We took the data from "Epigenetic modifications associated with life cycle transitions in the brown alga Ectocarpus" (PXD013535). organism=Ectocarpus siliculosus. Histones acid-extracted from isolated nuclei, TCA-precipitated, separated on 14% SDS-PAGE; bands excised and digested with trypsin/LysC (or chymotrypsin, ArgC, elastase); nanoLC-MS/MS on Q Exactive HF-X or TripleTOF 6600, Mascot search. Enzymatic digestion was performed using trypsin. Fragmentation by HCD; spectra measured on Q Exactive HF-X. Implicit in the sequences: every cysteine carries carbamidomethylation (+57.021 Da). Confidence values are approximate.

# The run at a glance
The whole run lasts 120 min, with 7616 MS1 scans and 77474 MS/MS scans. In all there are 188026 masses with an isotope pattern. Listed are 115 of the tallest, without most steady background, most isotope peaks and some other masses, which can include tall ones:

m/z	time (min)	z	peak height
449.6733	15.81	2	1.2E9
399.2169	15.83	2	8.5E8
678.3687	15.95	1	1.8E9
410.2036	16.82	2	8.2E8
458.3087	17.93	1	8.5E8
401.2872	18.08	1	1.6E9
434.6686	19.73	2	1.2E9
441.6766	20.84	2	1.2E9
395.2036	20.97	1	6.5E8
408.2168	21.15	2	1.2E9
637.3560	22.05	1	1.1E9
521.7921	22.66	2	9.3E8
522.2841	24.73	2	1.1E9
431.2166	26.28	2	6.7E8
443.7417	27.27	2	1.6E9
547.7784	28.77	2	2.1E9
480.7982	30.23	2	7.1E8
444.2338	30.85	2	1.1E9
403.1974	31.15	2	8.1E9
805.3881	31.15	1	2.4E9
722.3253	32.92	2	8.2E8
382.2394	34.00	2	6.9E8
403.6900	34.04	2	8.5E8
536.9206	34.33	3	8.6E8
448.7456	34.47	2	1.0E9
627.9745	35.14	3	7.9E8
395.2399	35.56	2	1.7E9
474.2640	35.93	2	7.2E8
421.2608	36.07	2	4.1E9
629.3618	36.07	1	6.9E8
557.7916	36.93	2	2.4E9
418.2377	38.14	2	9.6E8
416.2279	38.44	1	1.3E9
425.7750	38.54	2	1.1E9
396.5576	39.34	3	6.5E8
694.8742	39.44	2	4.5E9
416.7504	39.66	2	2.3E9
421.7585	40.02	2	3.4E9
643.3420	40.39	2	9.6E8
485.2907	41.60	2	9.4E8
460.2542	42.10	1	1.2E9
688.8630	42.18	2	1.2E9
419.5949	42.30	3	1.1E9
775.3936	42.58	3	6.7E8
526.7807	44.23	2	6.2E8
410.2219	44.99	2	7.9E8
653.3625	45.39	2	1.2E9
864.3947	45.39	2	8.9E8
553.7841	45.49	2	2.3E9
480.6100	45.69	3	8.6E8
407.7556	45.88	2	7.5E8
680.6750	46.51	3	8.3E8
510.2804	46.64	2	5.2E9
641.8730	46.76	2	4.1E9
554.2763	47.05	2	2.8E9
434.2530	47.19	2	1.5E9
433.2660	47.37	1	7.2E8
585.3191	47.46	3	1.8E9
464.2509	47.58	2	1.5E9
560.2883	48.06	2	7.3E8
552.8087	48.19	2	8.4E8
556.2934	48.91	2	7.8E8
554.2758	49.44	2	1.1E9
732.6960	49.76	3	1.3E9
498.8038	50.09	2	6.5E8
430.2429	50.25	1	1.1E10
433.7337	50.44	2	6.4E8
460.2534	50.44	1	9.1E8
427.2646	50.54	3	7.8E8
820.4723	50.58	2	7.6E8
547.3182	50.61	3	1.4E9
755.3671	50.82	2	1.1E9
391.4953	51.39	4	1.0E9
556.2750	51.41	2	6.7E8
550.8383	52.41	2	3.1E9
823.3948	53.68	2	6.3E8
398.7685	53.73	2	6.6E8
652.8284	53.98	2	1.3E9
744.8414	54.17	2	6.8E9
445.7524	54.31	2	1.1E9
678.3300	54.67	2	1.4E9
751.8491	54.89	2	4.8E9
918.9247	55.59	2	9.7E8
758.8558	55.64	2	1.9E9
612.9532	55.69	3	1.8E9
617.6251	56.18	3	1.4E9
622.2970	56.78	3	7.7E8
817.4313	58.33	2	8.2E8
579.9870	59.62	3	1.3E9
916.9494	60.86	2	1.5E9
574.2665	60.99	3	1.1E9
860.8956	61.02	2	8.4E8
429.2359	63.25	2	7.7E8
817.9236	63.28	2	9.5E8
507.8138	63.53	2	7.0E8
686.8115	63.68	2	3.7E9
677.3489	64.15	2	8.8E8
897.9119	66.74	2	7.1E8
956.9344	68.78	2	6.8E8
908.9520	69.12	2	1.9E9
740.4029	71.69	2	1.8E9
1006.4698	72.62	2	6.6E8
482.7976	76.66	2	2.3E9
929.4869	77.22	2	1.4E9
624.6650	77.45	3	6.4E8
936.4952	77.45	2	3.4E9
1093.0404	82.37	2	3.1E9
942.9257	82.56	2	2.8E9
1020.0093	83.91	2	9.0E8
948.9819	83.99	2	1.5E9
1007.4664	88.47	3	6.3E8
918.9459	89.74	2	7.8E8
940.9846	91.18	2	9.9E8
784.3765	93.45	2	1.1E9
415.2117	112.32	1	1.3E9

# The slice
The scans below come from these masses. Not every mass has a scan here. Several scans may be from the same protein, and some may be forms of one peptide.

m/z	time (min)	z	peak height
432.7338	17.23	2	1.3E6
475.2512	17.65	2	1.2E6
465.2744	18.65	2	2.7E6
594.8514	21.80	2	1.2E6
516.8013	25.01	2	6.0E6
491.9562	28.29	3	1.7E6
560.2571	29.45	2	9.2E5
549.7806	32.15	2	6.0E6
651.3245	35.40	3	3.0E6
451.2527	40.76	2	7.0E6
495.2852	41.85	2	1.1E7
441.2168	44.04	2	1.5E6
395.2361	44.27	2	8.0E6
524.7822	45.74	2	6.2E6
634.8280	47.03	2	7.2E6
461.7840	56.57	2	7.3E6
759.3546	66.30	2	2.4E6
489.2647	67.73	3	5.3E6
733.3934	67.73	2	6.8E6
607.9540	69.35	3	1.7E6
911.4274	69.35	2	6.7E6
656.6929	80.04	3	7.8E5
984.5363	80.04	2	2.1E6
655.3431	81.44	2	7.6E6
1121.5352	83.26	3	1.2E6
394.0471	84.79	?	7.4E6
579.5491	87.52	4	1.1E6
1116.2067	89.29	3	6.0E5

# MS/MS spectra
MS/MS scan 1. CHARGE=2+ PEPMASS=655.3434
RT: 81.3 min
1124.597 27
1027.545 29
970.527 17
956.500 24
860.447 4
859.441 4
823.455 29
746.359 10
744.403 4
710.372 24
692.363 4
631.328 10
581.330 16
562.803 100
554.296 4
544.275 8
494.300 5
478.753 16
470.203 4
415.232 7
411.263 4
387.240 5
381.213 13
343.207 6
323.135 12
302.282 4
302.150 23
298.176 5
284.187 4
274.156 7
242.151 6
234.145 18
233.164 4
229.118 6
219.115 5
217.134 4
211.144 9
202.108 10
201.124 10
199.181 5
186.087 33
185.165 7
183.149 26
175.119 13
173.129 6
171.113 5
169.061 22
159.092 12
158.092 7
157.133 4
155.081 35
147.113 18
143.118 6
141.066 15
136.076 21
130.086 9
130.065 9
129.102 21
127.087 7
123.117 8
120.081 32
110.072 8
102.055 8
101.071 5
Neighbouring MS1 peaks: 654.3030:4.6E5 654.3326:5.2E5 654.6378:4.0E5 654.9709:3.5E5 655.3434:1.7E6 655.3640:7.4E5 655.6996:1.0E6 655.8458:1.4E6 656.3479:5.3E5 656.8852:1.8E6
Ion assignments:
mz,ion
147.113,y1
234.145,y2
381.213,y3
494.300,y4
581.330,y5
710.372,y6
823.455,y7
970.527,y8
1027.545,y9
1124.597,y10
562.803,y10²⁺
186.087,b2
129.102,y1-H2O
130.086,y1-NH3
692.363,y6-H2O
169.061,b2-NH3
323.135,b4-NH3
470.203,b5-NH3
158.092,a2
127.087,int PG-CO
155.081,int PG
173.129,int SL-CO
201.124,int SL
302.150,int PGF
415.232,int PGFL
544.275,int PGFLE
102.055,Imm-E
120.081,Imm-F
Leading candidate: ANPGFLESLFSK
Assignment confidence: very strong
From: Uncharacterized protein (Esi_0094_0056, D7G915)

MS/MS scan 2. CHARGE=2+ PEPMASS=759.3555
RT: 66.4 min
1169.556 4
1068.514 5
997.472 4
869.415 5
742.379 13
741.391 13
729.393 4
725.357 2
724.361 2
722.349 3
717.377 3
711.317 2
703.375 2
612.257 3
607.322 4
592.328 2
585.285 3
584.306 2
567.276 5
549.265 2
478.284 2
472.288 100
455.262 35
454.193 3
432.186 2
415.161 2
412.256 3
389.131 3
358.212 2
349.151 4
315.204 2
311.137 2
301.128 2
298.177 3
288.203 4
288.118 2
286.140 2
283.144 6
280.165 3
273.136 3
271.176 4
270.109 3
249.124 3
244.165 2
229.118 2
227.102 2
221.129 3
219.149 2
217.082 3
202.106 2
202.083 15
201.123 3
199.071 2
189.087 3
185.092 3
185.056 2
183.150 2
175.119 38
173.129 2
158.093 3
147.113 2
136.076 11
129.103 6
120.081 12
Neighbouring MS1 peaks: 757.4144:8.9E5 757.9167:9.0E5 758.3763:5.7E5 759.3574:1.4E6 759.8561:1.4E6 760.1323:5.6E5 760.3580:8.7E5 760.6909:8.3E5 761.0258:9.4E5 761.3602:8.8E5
Ion assignments: none made
Leading candidate: not identified

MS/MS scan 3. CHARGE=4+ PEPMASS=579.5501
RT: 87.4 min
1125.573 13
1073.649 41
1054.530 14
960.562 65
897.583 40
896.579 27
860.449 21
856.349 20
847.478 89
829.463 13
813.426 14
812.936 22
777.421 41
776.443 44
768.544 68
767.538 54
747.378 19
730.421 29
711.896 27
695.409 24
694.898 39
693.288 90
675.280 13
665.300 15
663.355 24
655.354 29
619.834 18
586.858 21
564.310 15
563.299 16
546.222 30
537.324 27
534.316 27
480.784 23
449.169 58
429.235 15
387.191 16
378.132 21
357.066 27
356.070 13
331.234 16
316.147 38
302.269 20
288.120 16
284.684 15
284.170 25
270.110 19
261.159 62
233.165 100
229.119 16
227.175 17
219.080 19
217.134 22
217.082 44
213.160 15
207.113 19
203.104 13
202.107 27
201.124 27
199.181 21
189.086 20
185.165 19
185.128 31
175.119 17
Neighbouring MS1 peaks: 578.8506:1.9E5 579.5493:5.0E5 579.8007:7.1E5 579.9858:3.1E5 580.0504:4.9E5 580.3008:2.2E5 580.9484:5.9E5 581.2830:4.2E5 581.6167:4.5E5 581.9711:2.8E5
Ion assignments:
mz,ion
284.170,y2
534.316,y4
663.355,y5
776.443,y6
847.478,y7
960.562,y8
480.784,y8²⁺
1073.649,y9
537.324,y9²⁺
586.858,y10²⁺
694.898,y12²⁺
730.421,y13²⁺
378.132,b3
449.169,b4
546.222,b5
693.288,b6
856.349,b7
829.463,y7-H2O
675.280,b6-H2O
203.104,a2
665.300,a6
270.110,int ASE-H2O
288.120,int ASE
316.147,int SEV
429.235,int SEVL
Leading candidate: TEM[Oxidation]APFYASEVLLALEHLHK
Assignment confidence: very strong
From: Uncharacterized protein (Esi_0094_0056, D7G915)

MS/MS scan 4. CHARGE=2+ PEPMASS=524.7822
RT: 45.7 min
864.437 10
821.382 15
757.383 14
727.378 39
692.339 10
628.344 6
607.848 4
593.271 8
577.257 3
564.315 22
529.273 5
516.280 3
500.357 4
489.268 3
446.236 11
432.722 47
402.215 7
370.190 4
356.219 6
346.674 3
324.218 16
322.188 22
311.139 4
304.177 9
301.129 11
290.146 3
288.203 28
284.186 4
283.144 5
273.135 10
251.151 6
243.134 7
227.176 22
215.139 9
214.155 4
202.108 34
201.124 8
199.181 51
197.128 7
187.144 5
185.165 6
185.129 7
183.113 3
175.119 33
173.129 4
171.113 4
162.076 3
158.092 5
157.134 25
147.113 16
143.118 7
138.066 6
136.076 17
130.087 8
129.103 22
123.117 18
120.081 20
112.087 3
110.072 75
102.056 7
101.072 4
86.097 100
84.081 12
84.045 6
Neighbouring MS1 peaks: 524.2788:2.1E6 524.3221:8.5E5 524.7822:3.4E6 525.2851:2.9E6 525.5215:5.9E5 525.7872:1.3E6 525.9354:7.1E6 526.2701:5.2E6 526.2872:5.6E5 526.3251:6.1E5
Ion assignments:
mz,ion
175.119,y1
288.203,y2
564.315,y4
727.378,y5
864.437,y6
432.722,y6²⁺
489.268,y7²⁺
185.129,b2
322.188,b3
158.092,y1-NH3
304.177,b3-H2O
157.134,a2
215.139,int EI-CO
243.134,int EI
251.151,int LH
273.135,int HY-CO
283.144,int YF-CO
301.129,int HY
311.139,int YF
84.045,Imm-E-H2O
86.097,Imm-L/I
102.056,Imm-E
110.072,Imm-H
112.087,Imm-R-NH3
120.081,Imm-F
136.076,Imm-Y
Leading candidate: ALHYFEIR
Assignment confidence: very strong
From: Uncharacterized protein (Esi_0094_0056, D7G915)

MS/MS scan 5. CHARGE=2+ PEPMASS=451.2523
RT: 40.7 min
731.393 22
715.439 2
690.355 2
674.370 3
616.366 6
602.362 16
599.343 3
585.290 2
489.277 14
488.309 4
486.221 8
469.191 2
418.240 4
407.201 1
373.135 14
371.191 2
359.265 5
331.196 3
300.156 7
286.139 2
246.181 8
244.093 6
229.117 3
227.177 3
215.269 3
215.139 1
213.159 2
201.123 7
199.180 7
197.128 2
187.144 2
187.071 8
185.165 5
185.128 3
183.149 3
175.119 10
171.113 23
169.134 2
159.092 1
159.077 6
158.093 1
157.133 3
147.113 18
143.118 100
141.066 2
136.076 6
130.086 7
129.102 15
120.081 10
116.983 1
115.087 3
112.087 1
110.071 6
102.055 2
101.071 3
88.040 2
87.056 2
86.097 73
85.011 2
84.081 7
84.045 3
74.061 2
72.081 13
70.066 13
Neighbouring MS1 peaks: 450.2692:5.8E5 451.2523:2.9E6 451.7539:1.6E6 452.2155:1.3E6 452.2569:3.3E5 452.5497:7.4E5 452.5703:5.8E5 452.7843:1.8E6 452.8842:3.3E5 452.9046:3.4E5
Ion assignments:
mz,ion
147.113,y1
246.181,y2
359.265,y3
488.309,y4
616.366,y5
731.393,y6
171.113,b2
286.139,b3
129.102,y1-H2O
130.086,y1-NH3
599.343,y5-NH3
143.118,a2
185.165,int LV-CO
201.123,int LD-CO
213.159,int LV
229.117,int LD
244.093,int DQ
371.191,int QEL
373.135,int DQE
486.221,int LDQE
72.081,Imm-V
84.045,Imm-E-H2O
84.081,Imm-K-NH3
86.097,Imm-L/I
88.040,Imm-D
101.071,Imm-Q
102.055,Imm-E
Leading candidate: GLDQELVK
Assignment confidence: strong
From: Charged multivesicular body protein 5 (Esi_0090_0068, D8LTZ1)

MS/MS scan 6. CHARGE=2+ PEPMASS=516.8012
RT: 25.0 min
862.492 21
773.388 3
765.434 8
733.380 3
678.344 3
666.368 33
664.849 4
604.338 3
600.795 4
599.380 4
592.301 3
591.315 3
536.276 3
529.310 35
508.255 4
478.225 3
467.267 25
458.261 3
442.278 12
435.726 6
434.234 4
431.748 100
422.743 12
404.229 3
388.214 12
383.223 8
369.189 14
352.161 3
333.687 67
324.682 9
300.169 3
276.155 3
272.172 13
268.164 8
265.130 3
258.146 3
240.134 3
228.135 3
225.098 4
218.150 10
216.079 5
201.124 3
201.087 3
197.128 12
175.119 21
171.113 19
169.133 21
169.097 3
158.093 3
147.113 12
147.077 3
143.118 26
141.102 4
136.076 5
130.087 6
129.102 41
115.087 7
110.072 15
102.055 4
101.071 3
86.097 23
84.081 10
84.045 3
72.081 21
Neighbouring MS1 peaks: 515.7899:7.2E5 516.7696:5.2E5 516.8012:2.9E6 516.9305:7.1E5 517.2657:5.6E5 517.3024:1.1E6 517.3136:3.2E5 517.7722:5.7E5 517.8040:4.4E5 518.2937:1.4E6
Ion assignments:
mz,ion
175.119,y1
442.278,y4
529.310,y5
666.368,y6
333.687,y6²⁺
765.434,y7
383.223,y7²⁺
862.492,y8
431.748,y8²⁺
467.267,y9²⁺
171.113,b2
268.164,b3
158.093,y1-NH3
422.743,y8-H2O²⁺
458.261,y9-H2O²⁺
143.118,a2
141.102,int AP-CO
169.097,int AP
169.133,int PV-CO
197.128,int PV
225.098,int HS
72.081,Imm-V
86.097,Imm-L/I
110.072,Imm-H
Leading candidate: VAPVHSGPLR
Assignment confidence: very strong
From: Uncharacterized protein (Esi_0094_0056, D7G915)

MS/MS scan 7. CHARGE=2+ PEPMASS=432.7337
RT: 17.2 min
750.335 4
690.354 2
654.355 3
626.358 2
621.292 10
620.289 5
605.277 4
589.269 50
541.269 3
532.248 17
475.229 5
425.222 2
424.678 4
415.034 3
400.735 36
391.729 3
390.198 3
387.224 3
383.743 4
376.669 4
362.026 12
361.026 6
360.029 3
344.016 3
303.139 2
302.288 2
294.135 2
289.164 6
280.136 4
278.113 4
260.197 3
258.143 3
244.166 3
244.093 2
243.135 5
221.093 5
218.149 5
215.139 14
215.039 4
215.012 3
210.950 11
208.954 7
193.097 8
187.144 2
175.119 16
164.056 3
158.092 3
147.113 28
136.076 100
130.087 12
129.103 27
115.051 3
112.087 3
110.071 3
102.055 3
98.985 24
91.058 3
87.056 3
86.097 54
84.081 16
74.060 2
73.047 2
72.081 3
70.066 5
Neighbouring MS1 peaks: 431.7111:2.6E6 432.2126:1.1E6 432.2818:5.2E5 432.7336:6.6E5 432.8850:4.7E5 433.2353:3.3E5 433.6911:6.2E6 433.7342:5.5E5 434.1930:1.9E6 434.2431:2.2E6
Ion assignments:
mz,ion
147.113,y1
260.197,y2
605.277,b5
303.139,b5²⁺
129.103,y1-H2O
130.087,y1-NH3
620.289,y5-NH3
690.354,y6-H2O
294.135,b5-H2O²⁺
654.355,b6-CH4SO
400.735,prec-CH4SO²⁺
74.060,Imm-T
84.081,Imm-K-NH3
86.097,Imm-L/I
102.055,Imm-E
112.087,Imm-R-NH3
Leading candidate: RAM[Oxidation]ETLK
Assignment confidence: strong
From: Charged multivesicular body protein 5 (Esi_0090_0068, D8LTZ1)

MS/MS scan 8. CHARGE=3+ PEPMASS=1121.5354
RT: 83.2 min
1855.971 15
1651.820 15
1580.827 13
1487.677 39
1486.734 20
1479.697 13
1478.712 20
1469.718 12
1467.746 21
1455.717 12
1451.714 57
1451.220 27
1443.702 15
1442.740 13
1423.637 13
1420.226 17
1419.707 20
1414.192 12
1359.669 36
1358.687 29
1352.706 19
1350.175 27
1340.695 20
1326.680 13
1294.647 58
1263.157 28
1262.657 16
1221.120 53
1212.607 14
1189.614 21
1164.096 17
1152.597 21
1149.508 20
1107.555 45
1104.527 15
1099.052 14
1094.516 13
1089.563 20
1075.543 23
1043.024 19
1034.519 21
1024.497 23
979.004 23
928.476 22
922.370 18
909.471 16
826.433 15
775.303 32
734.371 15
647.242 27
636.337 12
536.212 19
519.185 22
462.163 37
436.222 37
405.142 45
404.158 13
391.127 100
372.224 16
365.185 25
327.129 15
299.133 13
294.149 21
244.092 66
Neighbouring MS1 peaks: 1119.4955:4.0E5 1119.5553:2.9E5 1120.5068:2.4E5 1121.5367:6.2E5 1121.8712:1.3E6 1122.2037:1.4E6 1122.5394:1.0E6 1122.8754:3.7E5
Ion assignments:
mz,ion
294.149,y2
365.185,y3
436.222,y4
636.337,y6
909.471,y9
1024.497,y10
1152.597,y11
1352.706,y13
1467.746,y14
734.371,y14²⁺
1580.827,y15
826.433,y16²⁺
928.476,y18²⁺
979.004,y19²⁺
1043.024,y20²⁺
1107.555,y21²⁺
1164.096,y22²⁺
1221.120,y23²⁺
1294.647,y24²⁺
1358.687,y25²⁺
1451.220,y27²⁺
1486.734,y28²⁺
244.092,b2
391.127,b3
462.163,b4
519.185,b5
647.242,b6
775.303,b7
922.370,b8
1149.508,b10
372.224,y4-CH4SO
1034.519,y20-NH3²⁺
1212.607,y23-NH3²⁺
1262.657,y24-CH4SO²⁺
1326.680,y25-CH4SO²⁺
1350.175,y25-NH3²⁺
1414.192,y26-NH3²⁺
327.129,b3-CH4SO
404.158,int QM[Oxidation]AG
1263.157,y24-CH4SO²⁺ isotope
1451.714,y27²⁺ isotope
Leading candidate: DQM[Oxidation]AGQQFNIEQTGFAIDSIKDTATTVAAM[Oxidation]K
Assignment confidence: very strong
From: Charged multivesicular body protein 5 (Esi_0090_0068, D8LTZ1)

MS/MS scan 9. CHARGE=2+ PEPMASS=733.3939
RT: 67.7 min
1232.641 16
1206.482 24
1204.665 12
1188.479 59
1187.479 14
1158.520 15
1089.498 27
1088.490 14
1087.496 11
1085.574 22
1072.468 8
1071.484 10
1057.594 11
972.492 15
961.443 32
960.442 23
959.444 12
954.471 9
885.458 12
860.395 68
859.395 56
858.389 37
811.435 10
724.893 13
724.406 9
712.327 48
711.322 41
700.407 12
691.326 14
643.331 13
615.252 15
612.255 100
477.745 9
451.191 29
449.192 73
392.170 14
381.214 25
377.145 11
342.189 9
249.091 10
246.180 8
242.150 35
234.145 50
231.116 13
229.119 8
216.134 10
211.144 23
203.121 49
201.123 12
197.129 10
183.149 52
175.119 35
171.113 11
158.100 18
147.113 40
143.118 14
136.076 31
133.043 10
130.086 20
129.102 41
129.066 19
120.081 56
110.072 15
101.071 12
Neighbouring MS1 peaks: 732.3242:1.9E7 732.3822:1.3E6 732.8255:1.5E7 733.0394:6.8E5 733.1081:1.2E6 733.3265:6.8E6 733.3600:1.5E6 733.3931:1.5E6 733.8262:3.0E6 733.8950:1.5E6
Against scan 1, this peptide measures about 156.10 Da heavier. The peaks in common include that scan's y1, y2 and y3. Shifted by that mass: scan 1's b2 to 342.189 (b3 here).
Ion assignments:
mz,ion
147.113,y1
234.145,y2
381.214,y3
342.189,b3
643.331,b6
885.458,b8
972.492,b9
1085.574,b10
1232.641,b11
129.102,y1-H2O
130.086,y1-NH3
216.134,y2-H2O
954.471,b9-H2O
477.745,b9-H2O²⁺
120.081,Imm-F
Leading candidate: RANPGFLESLFSK
Assignment confidence: very strong
From: Uncharacterized protein (Esi_0094_0056, D7G915)

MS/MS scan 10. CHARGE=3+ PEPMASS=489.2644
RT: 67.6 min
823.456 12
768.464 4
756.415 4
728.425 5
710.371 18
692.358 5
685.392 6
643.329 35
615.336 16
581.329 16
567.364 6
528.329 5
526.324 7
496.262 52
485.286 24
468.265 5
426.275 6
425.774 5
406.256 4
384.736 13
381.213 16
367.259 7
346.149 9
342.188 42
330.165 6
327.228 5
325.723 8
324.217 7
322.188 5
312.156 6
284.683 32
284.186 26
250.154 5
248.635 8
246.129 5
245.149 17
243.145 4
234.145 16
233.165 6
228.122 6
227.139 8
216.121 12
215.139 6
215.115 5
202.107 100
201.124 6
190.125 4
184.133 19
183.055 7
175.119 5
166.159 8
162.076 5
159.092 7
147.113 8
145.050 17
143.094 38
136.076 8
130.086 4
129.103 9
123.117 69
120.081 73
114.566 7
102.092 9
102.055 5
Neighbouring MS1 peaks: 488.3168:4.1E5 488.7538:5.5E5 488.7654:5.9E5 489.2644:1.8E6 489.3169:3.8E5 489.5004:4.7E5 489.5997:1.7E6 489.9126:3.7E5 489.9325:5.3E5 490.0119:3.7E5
The same neutral mass as scan 9, in a different charge state and at about the same time. The peaks in common include that scan's b3, b6, y1, y2 and y3.
Ion assignments:
mz,ion
147.113,y1
234.145,y2
381.213,y3
581.329,y5
710.371,y6
823.456,y7
342.188,b3
496.262,b5
248.635,b5²⁺
643.329,b6
756.415,b7
129.103,y1-H2O
130.086,y1-NH3
692.358,y6-H2O
468.265,a5
615.336,a6
312.156,int LES-H2O
330.165,int LES
102.055,Imm-E
120.081,Imm-F
Leading candidate: RANPGFLESLFSK
Assignment confidence: very strong
From: Uncharacterized protein (Esi_0094_0056, D7G915)

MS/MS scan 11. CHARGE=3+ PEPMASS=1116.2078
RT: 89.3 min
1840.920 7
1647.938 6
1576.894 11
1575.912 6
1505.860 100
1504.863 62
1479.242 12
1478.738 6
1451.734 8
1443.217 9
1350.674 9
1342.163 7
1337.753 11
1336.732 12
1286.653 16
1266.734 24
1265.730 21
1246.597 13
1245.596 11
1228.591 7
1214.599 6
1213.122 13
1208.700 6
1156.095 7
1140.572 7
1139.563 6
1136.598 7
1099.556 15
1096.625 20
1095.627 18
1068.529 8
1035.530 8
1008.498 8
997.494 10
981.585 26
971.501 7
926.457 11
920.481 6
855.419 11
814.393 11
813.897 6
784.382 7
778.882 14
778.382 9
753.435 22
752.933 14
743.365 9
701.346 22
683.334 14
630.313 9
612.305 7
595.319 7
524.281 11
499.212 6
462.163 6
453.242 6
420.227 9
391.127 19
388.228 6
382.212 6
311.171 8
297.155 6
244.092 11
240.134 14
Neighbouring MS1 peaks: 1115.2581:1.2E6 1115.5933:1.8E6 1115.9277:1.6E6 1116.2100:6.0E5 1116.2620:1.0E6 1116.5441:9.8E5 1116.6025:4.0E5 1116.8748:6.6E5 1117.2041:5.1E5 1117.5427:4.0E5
Against scan 8, this peptide measures about 15.98 Da lighter. The peaks in common include that scan's b2, b3 and b4. Moved by the same mass, divided by the ion's charge: scan 8's y10 to 1008.498, y11 to 1136.598, y14 to 1451.734, y18²⁺ to 920.481, y21²⁺ to 1099.556.
Ion assignments:
mz,ion
420.227,y4
1008.498,y10
1136.598,y11
1451.734,y14
920.481,y18²⁺
1099.556,y21²⁺
1156.095,y22²⁺
1213.122,y23²⁺
1286.653,y24²⁺
1350.674,y25²⁺
1443.217,y27²⁺
1478.738,y28²⁺
244.092,b2
391.127,b3
462.163,b4
1342.163,y25-NH3²⁺
1479.242,y28²⁺ isotope
Leading candidate: DQM[Oxidation]AGQQFNIEQTGFAIDSIKDTATTVAAMK
Assignment confidence: strong
From: Charged multivesicular body protein 5 (Esi_0090_0068, D8LTZ1)
Looks chimeric with: SVTDGGLAPSSTTAPAAAAAAAPAAGLNPAQIALAAAR, 3+, precursor 1115.26. Ions: y4 388.228, b7 630.313, b8 701.346, y10 981.585, y11 1095.627, b14 1245.596, y13 1265.730, y16 1504.863

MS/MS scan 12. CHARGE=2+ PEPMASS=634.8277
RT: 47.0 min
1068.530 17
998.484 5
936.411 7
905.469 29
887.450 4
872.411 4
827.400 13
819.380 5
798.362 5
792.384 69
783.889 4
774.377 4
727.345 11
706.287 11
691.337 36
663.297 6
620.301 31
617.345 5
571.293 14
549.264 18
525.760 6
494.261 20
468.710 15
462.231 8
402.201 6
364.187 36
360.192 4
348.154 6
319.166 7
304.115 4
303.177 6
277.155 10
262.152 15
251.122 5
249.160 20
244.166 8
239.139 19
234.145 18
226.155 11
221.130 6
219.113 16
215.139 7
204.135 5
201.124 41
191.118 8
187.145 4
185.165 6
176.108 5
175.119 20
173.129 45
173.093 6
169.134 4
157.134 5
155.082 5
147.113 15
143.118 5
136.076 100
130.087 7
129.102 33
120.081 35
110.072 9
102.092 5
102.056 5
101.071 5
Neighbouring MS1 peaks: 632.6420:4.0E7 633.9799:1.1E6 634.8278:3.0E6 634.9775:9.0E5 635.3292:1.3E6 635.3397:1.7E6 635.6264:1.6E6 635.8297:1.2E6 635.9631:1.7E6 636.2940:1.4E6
Ion assignments:
mz,ion
175.119,y1
262.152,y2
462.231,y4
549.264,y5
620.301,y6
691.337,y7
792.384,y8
905.469,y9
1068.530,y10
201.124,b2
364.187,b3
774.377,y8-H2O
525.760,y10-H2O²⁺
173.129,a2
155.082,int TA-H2O
173.093,int TA
187.145,int LT-CO
215.139,int LT
249.160,int LY-CO
277.155,int LY
102.056,Imm-E
136.076,Imm-Y
Leading candidate: SLYLTAASAESR
Assignment confidence: very strong
From: Uncharacterized protein (Esi_0094_0056, D7G915)

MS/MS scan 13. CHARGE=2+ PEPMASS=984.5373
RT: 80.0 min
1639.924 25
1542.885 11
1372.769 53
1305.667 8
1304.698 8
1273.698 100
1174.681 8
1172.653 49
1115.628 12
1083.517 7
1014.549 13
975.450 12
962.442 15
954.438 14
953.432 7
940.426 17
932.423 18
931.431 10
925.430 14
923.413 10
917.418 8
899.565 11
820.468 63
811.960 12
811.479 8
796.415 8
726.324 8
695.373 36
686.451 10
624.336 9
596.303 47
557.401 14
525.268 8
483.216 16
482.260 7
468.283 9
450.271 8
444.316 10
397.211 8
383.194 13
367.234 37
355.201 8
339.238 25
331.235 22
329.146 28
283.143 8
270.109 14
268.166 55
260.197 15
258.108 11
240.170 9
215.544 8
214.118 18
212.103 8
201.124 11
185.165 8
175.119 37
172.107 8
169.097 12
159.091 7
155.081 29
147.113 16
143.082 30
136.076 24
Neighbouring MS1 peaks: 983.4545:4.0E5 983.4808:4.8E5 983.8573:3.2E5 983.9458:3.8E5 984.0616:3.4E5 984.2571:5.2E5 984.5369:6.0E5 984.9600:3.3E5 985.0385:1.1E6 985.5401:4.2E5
Ion assignments:
mz,ion
147.113,y1
260.197,y2
331.235,y3
444.316,y4
557.401,y5
686.451,y6
899.565,y8
1115.628,y10
1172.653,y11
1273.698,y12
1372.769,y13
1542.885,y15
1639.924,y16
820.468,y16²⁺
143.082,b2
214.118,b3
329.146,b4
483.216,b6
596.303,b7
695.373,b8
796.415,b9
811.960,y16-NH3²⁺
155.081,int PG
201.124,int VT
258.108,int AAD
268.166,int PGL
270.109,int DPG
367.234,int PGLV
383.194,int DPGL
468.283,int PGLVT
Leading candidate: AAADPGLVTGTDNVELLALK
Assignment confidence: very strong
From: Uncharacterized protein (Esi_0094_0056, D7G915)

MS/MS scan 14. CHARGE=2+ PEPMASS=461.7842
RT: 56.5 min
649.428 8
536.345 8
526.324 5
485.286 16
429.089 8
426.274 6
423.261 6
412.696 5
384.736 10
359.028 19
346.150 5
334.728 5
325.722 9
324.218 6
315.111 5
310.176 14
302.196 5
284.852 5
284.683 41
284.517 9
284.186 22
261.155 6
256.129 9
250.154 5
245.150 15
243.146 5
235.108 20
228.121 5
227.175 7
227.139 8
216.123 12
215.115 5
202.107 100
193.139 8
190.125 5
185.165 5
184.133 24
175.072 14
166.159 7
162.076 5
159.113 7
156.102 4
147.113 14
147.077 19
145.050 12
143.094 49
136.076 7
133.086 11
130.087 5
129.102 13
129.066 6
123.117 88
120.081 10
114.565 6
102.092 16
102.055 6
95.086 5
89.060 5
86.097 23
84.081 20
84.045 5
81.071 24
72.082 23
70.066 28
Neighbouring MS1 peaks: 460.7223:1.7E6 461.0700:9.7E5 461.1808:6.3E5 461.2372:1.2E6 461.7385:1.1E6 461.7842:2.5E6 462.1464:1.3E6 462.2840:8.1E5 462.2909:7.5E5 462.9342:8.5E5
Ion assignments:
mz,ion
147.113,y1
310.176,y2
423.261,y3
536.345,y4
649.428,y5
175.072,b2
129.102,y1-H2O
130.087,y1-NH3
256.129,b3-H2O
147.077,a2
72.082,Imm-V
84.081,Imm-K-NH3
86.097,Imm-L/I
136.076,Imm-Y
Leading candidate: SSVLLLYK
Assignment confidence: very strong
From: Uncharacterized protein (Esi_0094_0056, D7G915)

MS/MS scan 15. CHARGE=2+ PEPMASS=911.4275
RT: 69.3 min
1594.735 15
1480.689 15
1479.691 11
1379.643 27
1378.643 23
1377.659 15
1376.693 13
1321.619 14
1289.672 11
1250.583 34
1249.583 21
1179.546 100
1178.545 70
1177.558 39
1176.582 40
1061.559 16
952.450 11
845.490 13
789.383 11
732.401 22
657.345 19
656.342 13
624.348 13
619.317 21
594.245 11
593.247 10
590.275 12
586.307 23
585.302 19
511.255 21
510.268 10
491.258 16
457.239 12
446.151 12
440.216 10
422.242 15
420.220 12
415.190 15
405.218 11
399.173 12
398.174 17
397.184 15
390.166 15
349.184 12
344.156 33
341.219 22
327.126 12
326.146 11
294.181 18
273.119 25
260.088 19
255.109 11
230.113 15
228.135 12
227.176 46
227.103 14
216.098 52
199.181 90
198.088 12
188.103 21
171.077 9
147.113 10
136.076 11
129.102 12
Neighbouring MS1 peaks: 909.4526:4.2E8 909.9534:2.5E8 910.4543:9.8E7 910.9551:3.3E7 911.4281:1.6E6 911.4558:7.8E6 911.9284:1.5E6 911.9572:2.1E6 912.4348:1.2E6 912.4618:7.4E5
Ion assignments:
mz,ion
349.184,y3
420.220,y4
491.258,y5
619.317,y6
732.401,y7
845.490,y8
1061.559,y10
1176.582,y11
1289.672,y12
1376.693,y13
260.088,b3
446.151,b5
Leading candidate: SGDADSIDSEIIQAASSR
Assignment confidence: very strong
From: Uncharacterized protein (Esi_0094_0056, D7G915)

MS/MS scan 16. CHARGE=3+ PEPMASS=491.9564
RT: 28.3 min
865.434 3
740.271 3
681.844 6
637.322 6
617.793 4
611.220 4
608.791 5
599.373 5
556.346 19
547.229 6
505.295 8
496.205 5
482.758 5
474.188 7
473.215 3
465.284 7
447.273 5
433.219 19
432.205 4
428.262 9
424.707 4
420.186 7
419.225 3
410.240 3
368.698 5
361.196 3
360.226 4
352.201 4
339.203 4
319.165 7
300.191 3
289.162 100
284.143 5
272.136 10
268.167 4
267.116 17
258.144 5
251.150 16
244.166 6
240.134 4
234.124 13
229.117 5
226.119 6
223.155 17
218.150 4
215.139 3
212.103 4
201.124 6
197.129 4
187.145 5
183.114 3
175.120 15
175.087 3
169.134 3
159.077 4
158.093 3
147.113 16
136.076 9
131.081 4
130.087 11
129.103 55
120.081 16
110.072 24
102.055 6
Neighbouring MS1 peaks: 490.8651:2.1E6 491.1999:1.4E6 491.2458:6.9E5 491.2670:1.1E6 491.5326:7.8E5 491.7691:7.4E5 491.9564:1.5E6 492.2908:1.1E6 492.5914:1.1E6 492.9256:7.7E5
Ion assignments:
mz,ion
147.113,y1
218.150,y2
360.226,y4
556.346,y6
505.295,y10²⁺
251.150,b2
352.201,b3
465.284,b4
129.103,y1-H2O
130.087,y1-NH3
201.124,y2-NH3
447.273,b4-H2O
223.155,a2
268.167,int PVA
339.203,int PVAA
410.240,int PVAAA
110.072,Imm-H
Leading candidate: HITLPNNKPVAAAK
Assignment confidence: very strong
From: RNA-binding protein (Esi_0040_0126, D7G0F3)

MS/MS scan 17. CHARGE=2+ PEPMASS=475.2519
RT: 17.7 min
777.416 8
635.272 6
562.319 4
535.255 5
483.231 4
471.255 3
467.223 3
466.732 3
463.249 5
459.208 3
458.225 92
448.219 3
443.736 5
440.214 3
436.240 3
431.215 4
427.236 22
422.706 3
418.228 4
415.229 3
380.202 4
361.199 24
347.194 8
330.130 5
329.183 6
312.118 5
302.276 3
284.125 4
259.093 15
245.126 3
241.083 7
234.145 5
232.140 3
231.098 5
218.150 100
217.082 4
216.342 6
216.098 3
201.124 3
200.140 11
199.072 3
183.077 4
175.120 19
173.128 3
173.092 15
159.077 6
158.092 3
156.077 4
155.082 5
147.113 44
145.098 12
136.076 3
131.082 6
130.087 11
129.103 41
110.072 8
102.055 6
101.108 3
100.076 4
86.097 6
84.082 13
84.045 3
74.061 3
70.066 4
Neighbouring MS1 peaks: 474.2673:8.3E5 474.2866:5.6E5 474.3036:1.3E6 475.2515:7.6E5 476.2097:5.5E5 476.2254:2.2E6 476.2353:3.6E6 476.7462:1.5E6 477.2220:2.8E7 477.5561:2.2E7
Ion assignments:
mz,ion
147.113,y1
463.249,y5
562.319,y6
777.416,y9
173.092,b2
129.103,y1-H2O
130.087,y1-NH3
380.202,y9-H2O²⁺
431.215,y10-NH3²⁺
155.082,b2-H2O
145.098,a2
466.732,prec-NH3²⁺
74.061,Imm-T
84.082,Imm-K-NH3
101.108,Imm-K
Leading candidate: ATGGTVATSGK
Assignment confidence: weak
From: RNA-binding protein (Esi_0040_0126, D7G0F3), if the peptide is right

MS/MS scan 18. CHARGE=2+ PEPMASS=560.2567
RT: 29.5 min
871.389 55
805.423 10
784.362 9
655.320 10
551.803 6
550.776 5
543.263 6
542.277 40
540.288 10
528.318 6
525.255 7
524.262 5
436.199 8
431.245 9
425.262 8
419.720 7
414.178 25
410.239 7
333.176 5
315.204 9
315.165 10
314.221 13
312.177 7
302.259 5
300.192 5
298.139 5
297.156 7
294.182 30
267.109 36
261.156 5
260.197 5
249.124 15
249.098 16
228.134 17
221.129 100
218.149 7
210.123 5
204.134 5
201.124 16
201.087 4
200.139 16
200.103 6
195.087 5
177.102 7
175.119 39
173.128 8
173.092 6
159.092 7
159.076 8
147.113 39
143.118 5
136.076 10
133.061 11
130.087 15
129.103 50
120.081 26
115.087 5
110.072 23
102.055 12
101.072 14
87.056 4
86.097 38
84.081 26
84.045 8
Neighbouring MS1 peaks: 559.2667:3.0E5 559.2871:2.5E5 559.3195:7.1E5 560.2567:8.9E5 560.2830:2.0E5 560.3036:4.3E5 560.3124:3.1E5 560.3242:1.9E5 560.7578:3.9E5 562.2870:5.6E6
Ion assignments:
mz,ion
175.119,y1
312.177,y2
425.262,y3
540.288,y4
655.320,y5
784.362,y6
871.389,y7
436.199,y7²⁺
249.124,b2
221.129,a2
84.045,Imm-E-H2O
86.097,Imm-L/I
102.055,Imm-E
110.072,Imm-H
120.081,Imm-F
Leading candidate: TFSEDDIHR
Assignment confidence: very strong
From: RNA-binding protein (Esi_0040_0126, D7G0F3)

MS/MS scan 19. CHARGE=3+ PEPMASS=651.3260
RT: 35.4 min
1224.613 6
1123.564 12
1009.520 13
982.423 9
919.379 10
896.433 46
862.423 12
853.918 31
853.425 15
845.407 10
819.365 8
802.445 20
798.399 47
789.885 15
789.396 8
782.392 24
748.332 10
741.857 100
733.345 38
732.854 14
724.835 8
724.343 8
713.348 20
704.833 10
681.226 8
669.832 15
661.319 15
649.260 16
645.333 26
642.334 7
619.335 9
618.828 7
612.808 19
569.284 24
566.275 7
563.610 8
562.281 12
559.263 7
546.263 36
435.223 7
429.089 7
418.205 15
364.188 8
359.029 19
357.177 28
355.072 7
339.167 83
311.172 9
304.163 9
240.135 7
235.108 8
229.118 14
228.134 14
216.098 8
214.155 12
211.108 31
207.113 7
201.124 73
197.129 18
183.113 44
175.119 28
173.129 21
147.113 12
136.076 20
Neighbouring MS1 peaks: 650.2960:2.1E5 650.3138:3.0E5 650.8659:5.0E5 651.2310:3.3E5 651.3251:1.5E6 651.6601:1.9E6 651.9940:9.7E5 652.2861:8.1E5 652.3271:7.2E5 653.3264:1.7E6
Ion assignments:
mz,ion
175.119,y1
304.163,y2
418.205,y3
546.263,y4
645.333,y5
782.392,y6
896.433,y7
1009.520,y8
1123.564,y9
562.281,y9²⁺
1224.613,y10
612.808,y10²⁺
669.832,y11²⁺
713.348,y12²⁺
741.857,y13²⁺
798.399,y14²⁺
862.423,y15²⁺
229.118,b2
357.177,b3
661.319,y11-NH3²⁺
704.833,y12-NH3²⁺
732.854,y13-H2O²⁺
733.345,y13-NH3²⁺
789.396,y14-H2O²⁺
789.885,y14-NH3²⁺
853.425,y15-H2O²⁺
853.918,y15-NH3²⁺
211.108,b2-H2O
339.167,b3-H2O
201.124,a2
216.098,int NT
228.134,int VQ
Leading candidate: EVQLGSNTNINHVQNER
Assignment confidence: very strong
From: Uncharacterized protein (Esi_0094_0056, D7G915)

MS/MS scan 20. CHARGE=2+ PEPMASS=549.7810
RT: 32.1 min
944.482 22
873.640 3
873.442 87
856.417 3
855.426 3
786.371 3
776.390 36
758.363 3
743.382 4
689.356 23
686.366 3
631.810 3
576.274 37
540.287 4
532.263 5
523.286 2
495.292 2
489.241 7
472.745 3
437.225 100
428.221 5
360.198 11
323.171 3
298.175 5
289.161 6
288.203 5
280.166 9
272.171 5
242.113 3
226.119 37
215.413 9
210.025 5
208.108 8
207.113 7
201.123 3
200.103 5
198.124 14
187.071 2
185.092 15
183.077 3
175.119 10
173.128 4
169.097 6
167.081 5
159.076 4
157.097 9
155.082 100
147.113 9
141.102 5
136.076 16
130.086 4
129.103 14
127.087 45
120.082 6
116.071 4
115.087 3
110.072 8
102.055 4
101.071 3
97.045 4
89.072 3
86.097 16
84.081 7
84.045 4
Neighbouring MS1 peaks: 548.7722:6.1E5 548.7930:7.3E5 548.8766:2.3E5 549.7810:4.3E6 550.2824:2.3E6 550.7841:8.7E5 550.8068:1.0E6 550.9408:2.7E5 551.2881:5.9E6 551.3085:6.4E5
Ion assignments:
mz,ion
175.119,y1
289.161,y3
360.198,y4
489.241,y5
576.274,y6
689.356,y7
776.390,y8
873.442,y9
437.225,y9²⁺
944.482,y10
472.745,y10²⁺
155.082,b2
226.119,b3
323.171,b4
523.286,b6
855.426,y9-H2O
856.417,y9-NH3
428.221,y9-H2O²⁺
208.108,b3-H2O
127.087,a2
198.124,a3
495.292,a6
141.102,int PA-CO
157.097,int PS-CO
167.081,int PS-H2O
169.097,int PA
173.128,int SL-CO
185.092,int PS
201.123,int SL
280.166,int PSL-H2O
298.175,int PSL
84.045,Imm-E-H2O
86.097,Imm-L/I
102.055,Imm-E
Leading candidate: GPAPSLSEAGGR
Assignment confidence: very strong
From: Charged multivesicular body protein 5 (Esi_0090_0068, D8LTZ1)

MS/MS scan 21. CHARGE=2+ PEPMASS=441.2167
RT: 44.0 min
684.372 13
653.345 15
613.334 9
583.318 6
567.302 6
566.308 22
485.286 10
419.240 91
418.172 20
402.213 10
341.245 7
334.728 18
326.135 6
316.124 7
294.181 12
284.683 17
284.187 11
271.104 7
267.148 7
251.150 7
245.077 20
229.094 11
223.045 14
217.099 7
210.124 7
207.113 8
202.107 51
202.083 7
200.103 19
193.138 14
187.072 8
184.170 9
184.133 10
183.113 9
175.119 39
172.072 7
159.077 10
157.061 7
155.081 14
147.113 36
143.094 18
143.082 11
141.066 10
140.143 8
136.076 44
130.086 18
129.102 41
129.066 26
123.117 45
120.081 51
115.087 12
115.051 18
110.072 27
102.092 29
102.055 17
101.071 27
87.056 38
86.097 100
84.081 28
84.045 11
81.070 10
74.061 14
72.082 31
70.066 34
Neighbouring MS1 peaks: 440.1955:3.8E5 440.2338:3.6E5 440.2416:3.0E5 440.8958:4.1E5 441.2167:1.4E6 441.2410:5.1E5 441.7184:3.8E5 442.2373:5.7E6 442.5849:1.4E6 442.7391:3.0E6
Ion assignments:
mz,ion
175.119,y1
419.240,y3
566.308,y4
653.345,y5
115.051,b2
229.094,b3
316.124,b4
402.213,y3-NH3
87.056,a2
70.066,Imm-P
120.081,Imm-F
Leading candidate: GGNSFPFR
Assignment confidence: very strong
From: Uncharacterized protein (Esi_0094_0056, D7G915)

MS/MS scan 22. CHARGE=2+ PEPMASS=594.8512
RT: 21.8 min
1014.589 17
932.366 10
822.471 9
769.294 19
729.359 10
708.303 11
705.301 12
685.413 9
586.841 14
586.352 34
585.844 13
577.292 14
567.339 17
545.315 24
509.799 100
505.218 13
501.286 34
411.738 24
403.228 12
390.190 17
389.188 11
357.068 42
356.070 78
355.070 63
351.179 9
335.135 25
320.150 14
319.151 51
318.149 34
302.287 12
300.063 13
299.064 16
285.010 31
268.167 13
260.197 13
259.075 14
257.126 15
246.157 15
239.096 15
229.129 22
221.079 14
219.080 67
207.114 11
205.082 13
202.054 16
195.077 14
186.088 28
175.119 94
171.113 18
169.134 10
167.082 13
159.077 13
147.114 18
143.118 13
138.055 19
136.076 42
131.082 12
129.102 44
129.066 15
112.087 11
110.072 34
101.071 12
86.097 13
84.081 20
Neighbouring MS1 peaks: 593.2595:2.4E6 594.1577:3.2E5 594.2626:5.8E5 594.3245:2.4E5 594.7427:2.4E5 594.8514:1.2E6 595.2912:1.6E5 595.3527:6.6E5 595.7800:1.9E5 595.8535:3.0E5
Relative to scan 6, this peptide measures about 156.10 Da heavier. Shared peaks include that scan's b2, b3 and y1. Moved by the same mass, divided by the ion's charge: that scan's y5 to 685.413 (y6 here), y6 to 822.471 (y7 here), y6²⁺ to 411.738 (y7²⁺ here), y8²⁺ to 509.799 (y9²⁺ here), y9²⁺ to 545.315 (y10²⁺ here).
Ion assignments:
mz,ion
175.119,y1
685.413,y6
822.471,y7
411.738,y7²⁺
509.799,y9²⁺
545.315,y10²⁺
171.113,b2
268.167,b3
1014.589,b10
403.228,y7-NH3²⁺
501.286,y9-NH3²⁺
143.118,a2
585.844,prec-H2O²⁺
86.097,Imm-L/I
110.072,Imm-H
112.087,Imm-R-NH3
Leading candidate: VAPVHSGPLRR
Assignment confidence: moderate
From: Uncharacterized protein (Esi_0094_0056, D7G915), if the peptide is right

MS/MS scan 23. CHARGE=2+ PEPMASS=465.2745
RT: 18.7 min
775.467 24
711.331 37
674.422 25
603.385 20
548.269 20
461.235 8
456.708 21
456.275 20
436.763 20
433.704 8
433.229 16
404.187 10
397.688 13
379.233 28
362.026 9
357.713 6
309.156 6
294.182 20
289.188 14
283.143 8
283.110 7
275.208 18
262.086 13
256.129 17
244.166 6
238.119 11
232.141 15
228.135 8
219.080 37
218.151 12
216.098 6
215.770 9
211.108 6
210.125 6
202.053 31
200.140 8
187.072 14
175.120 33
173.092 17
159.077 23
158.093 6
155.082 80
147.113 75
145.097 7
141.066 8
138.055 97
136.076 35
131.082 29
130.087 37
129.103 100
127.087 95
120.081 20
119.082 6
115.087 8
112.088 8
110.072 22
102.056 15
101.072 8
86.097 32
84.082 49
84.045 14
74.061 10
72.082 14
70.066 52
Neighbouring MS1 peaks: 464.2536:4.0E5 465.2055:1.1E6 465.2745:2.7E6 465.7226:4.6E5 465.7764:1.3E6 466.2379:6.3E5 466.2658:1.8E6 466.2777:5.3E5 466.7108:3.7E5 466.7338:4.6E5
Ion assignments:
mz,ion
147.113,y1
275.208,y2
603.385,y5
674.422,y6
775.467,y7
436.763,y8²⁺
155.082,b2
256.129,b3
129.103,y1-H2O
130.087,y1-NH3
379.233,y7-H2O²⁺
238.119,b3-H2O
309.156,b4-H2O
127.087,a2
228.135,a3
70.066,Imm-P
74.061,Imm-T
84.082,Imm-K-NH3
86.097,Imm-L/I
Leading candidate: GPTATNIKK
Assignment confidence: very strong
From: Charged multivesicular body protein 5 (Esi_0090_0068, D8LTZ1)

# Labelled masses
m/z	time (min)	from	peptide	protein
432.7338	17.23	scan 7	RAM[Oxidation]ETLK	Charged multivesicular body protein 5 (D8LTZ1)
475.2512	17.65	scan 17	ATGGTVATSGK (uncertain)	RNA-binding protein (D7G0F3), if the peptide is right
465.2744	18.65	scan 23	GPTATNIKK	Charged multivesicular body protein 5 (D8LTZ1)
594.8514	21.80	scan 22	VAPVHSGPLRR (uncertain)	Uncharacterized protein (D7G915), if the peptide is right
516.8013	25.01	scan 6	VAPVHSGPLR	Uncharacterized protein (D7G915)
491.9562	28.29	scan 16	HITLPNNKPVAAAK	RNA-binding protein (D7G0F3)
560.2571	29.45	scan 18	TFSEDDIHR	RNA-binding protein (D7G0F3)
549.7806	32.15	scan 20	GPAPSLSEAGGR	Charged multivesicular body protein 5 (D8LTZ1)
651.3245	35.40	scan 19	EVQLGSNTNINHVQNER	Uncharacterized protein (D7G915)
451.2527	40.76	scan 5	GLDQELVK	Charged multivesicular body protein 5 (D8LTZ1)
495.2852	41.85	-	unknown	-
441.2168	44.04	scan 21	GGNSFPFR	Uncharacterized protein (D7G915)
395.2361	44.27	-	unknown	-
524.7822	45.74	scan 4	ALHYFEIR	Uncharacterized protein (D7G915)
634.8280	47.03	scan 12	SLYLTAASAESR	Uncharacterized protein (D7G915)
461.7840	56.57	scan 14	SSVLLLYK	Uncharacterized protein (D7G915)
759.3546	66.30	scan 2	unknown	-
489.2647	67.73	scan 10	RANPGFLESLFSK	Uncharacterized protein (D7G915)
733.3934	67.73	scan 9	RANPGFLESLFSK	Uncharacterized protein (D7G915)
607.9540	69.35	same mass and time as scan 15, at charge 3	SGDADSIDSEIIQAASSR	Uncharacterized protein (D7G915)
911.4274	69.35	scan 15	SGDADSIDSEIIQAASSR	Uncharacterized protein (D7G915)
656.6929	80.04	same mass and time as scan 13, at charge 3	AAADPGLVTGTDNVELLALK	Uncharacterized protein (D7G915)
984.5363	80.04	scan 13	AAADPGLVTGTDNVELLALK	Uncharacterized protein (D7G915)
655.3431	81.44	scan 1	ANPGFLESLFSK	Uncharacterized protein (D7G915)
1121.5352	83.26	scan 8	DQM[Oxidation]AGQQFNIEQTGFAIDSIKDTATTVAAM[Oxidation]K	Charged multivesicular body protein 5 (D8LTZ1)
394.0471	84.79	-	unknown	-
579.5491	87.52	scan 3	TEM[Oxidation]APFYASEVLLALEHLHK	Uncharacterized protein (D7G915)
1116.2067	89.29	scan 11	DQM[Oxidation]AGQQFNIEQTGFAIDSIKDTATTVAAMK	Charged multivesicular body protein 5 (D8LTZ1)

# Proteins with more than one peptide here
- Scans 1, 3, 4, 6, 9, 10, 12, 13, 14, 15, 19 and 21: 11 peptides of Uncharacterized protein (Esi_0094_0056, D7G915). These scans cover residues 27-36, 44-59, 64-94, 117-124, 149-160, 207-243 and 292-311 of its 537 residues. Scan 22 may belong here too.
- Scans 5, 7, 8, 11, 20 and 23: 5 peptides of Charged multivesicular body protein 5 (Esi_0090_0068, D8LTZ1). These scans cover residues 86-97, 111-118, 128-143 and 153-183 of its 360 residues.
- Scans 16 and 18: 2 peptides of RNA-binding protein (Esi_0040_0126, D7G0F3). These scans cover residues 142-150 and 464-477 of its 543 residues. Scan 17 may belong here too.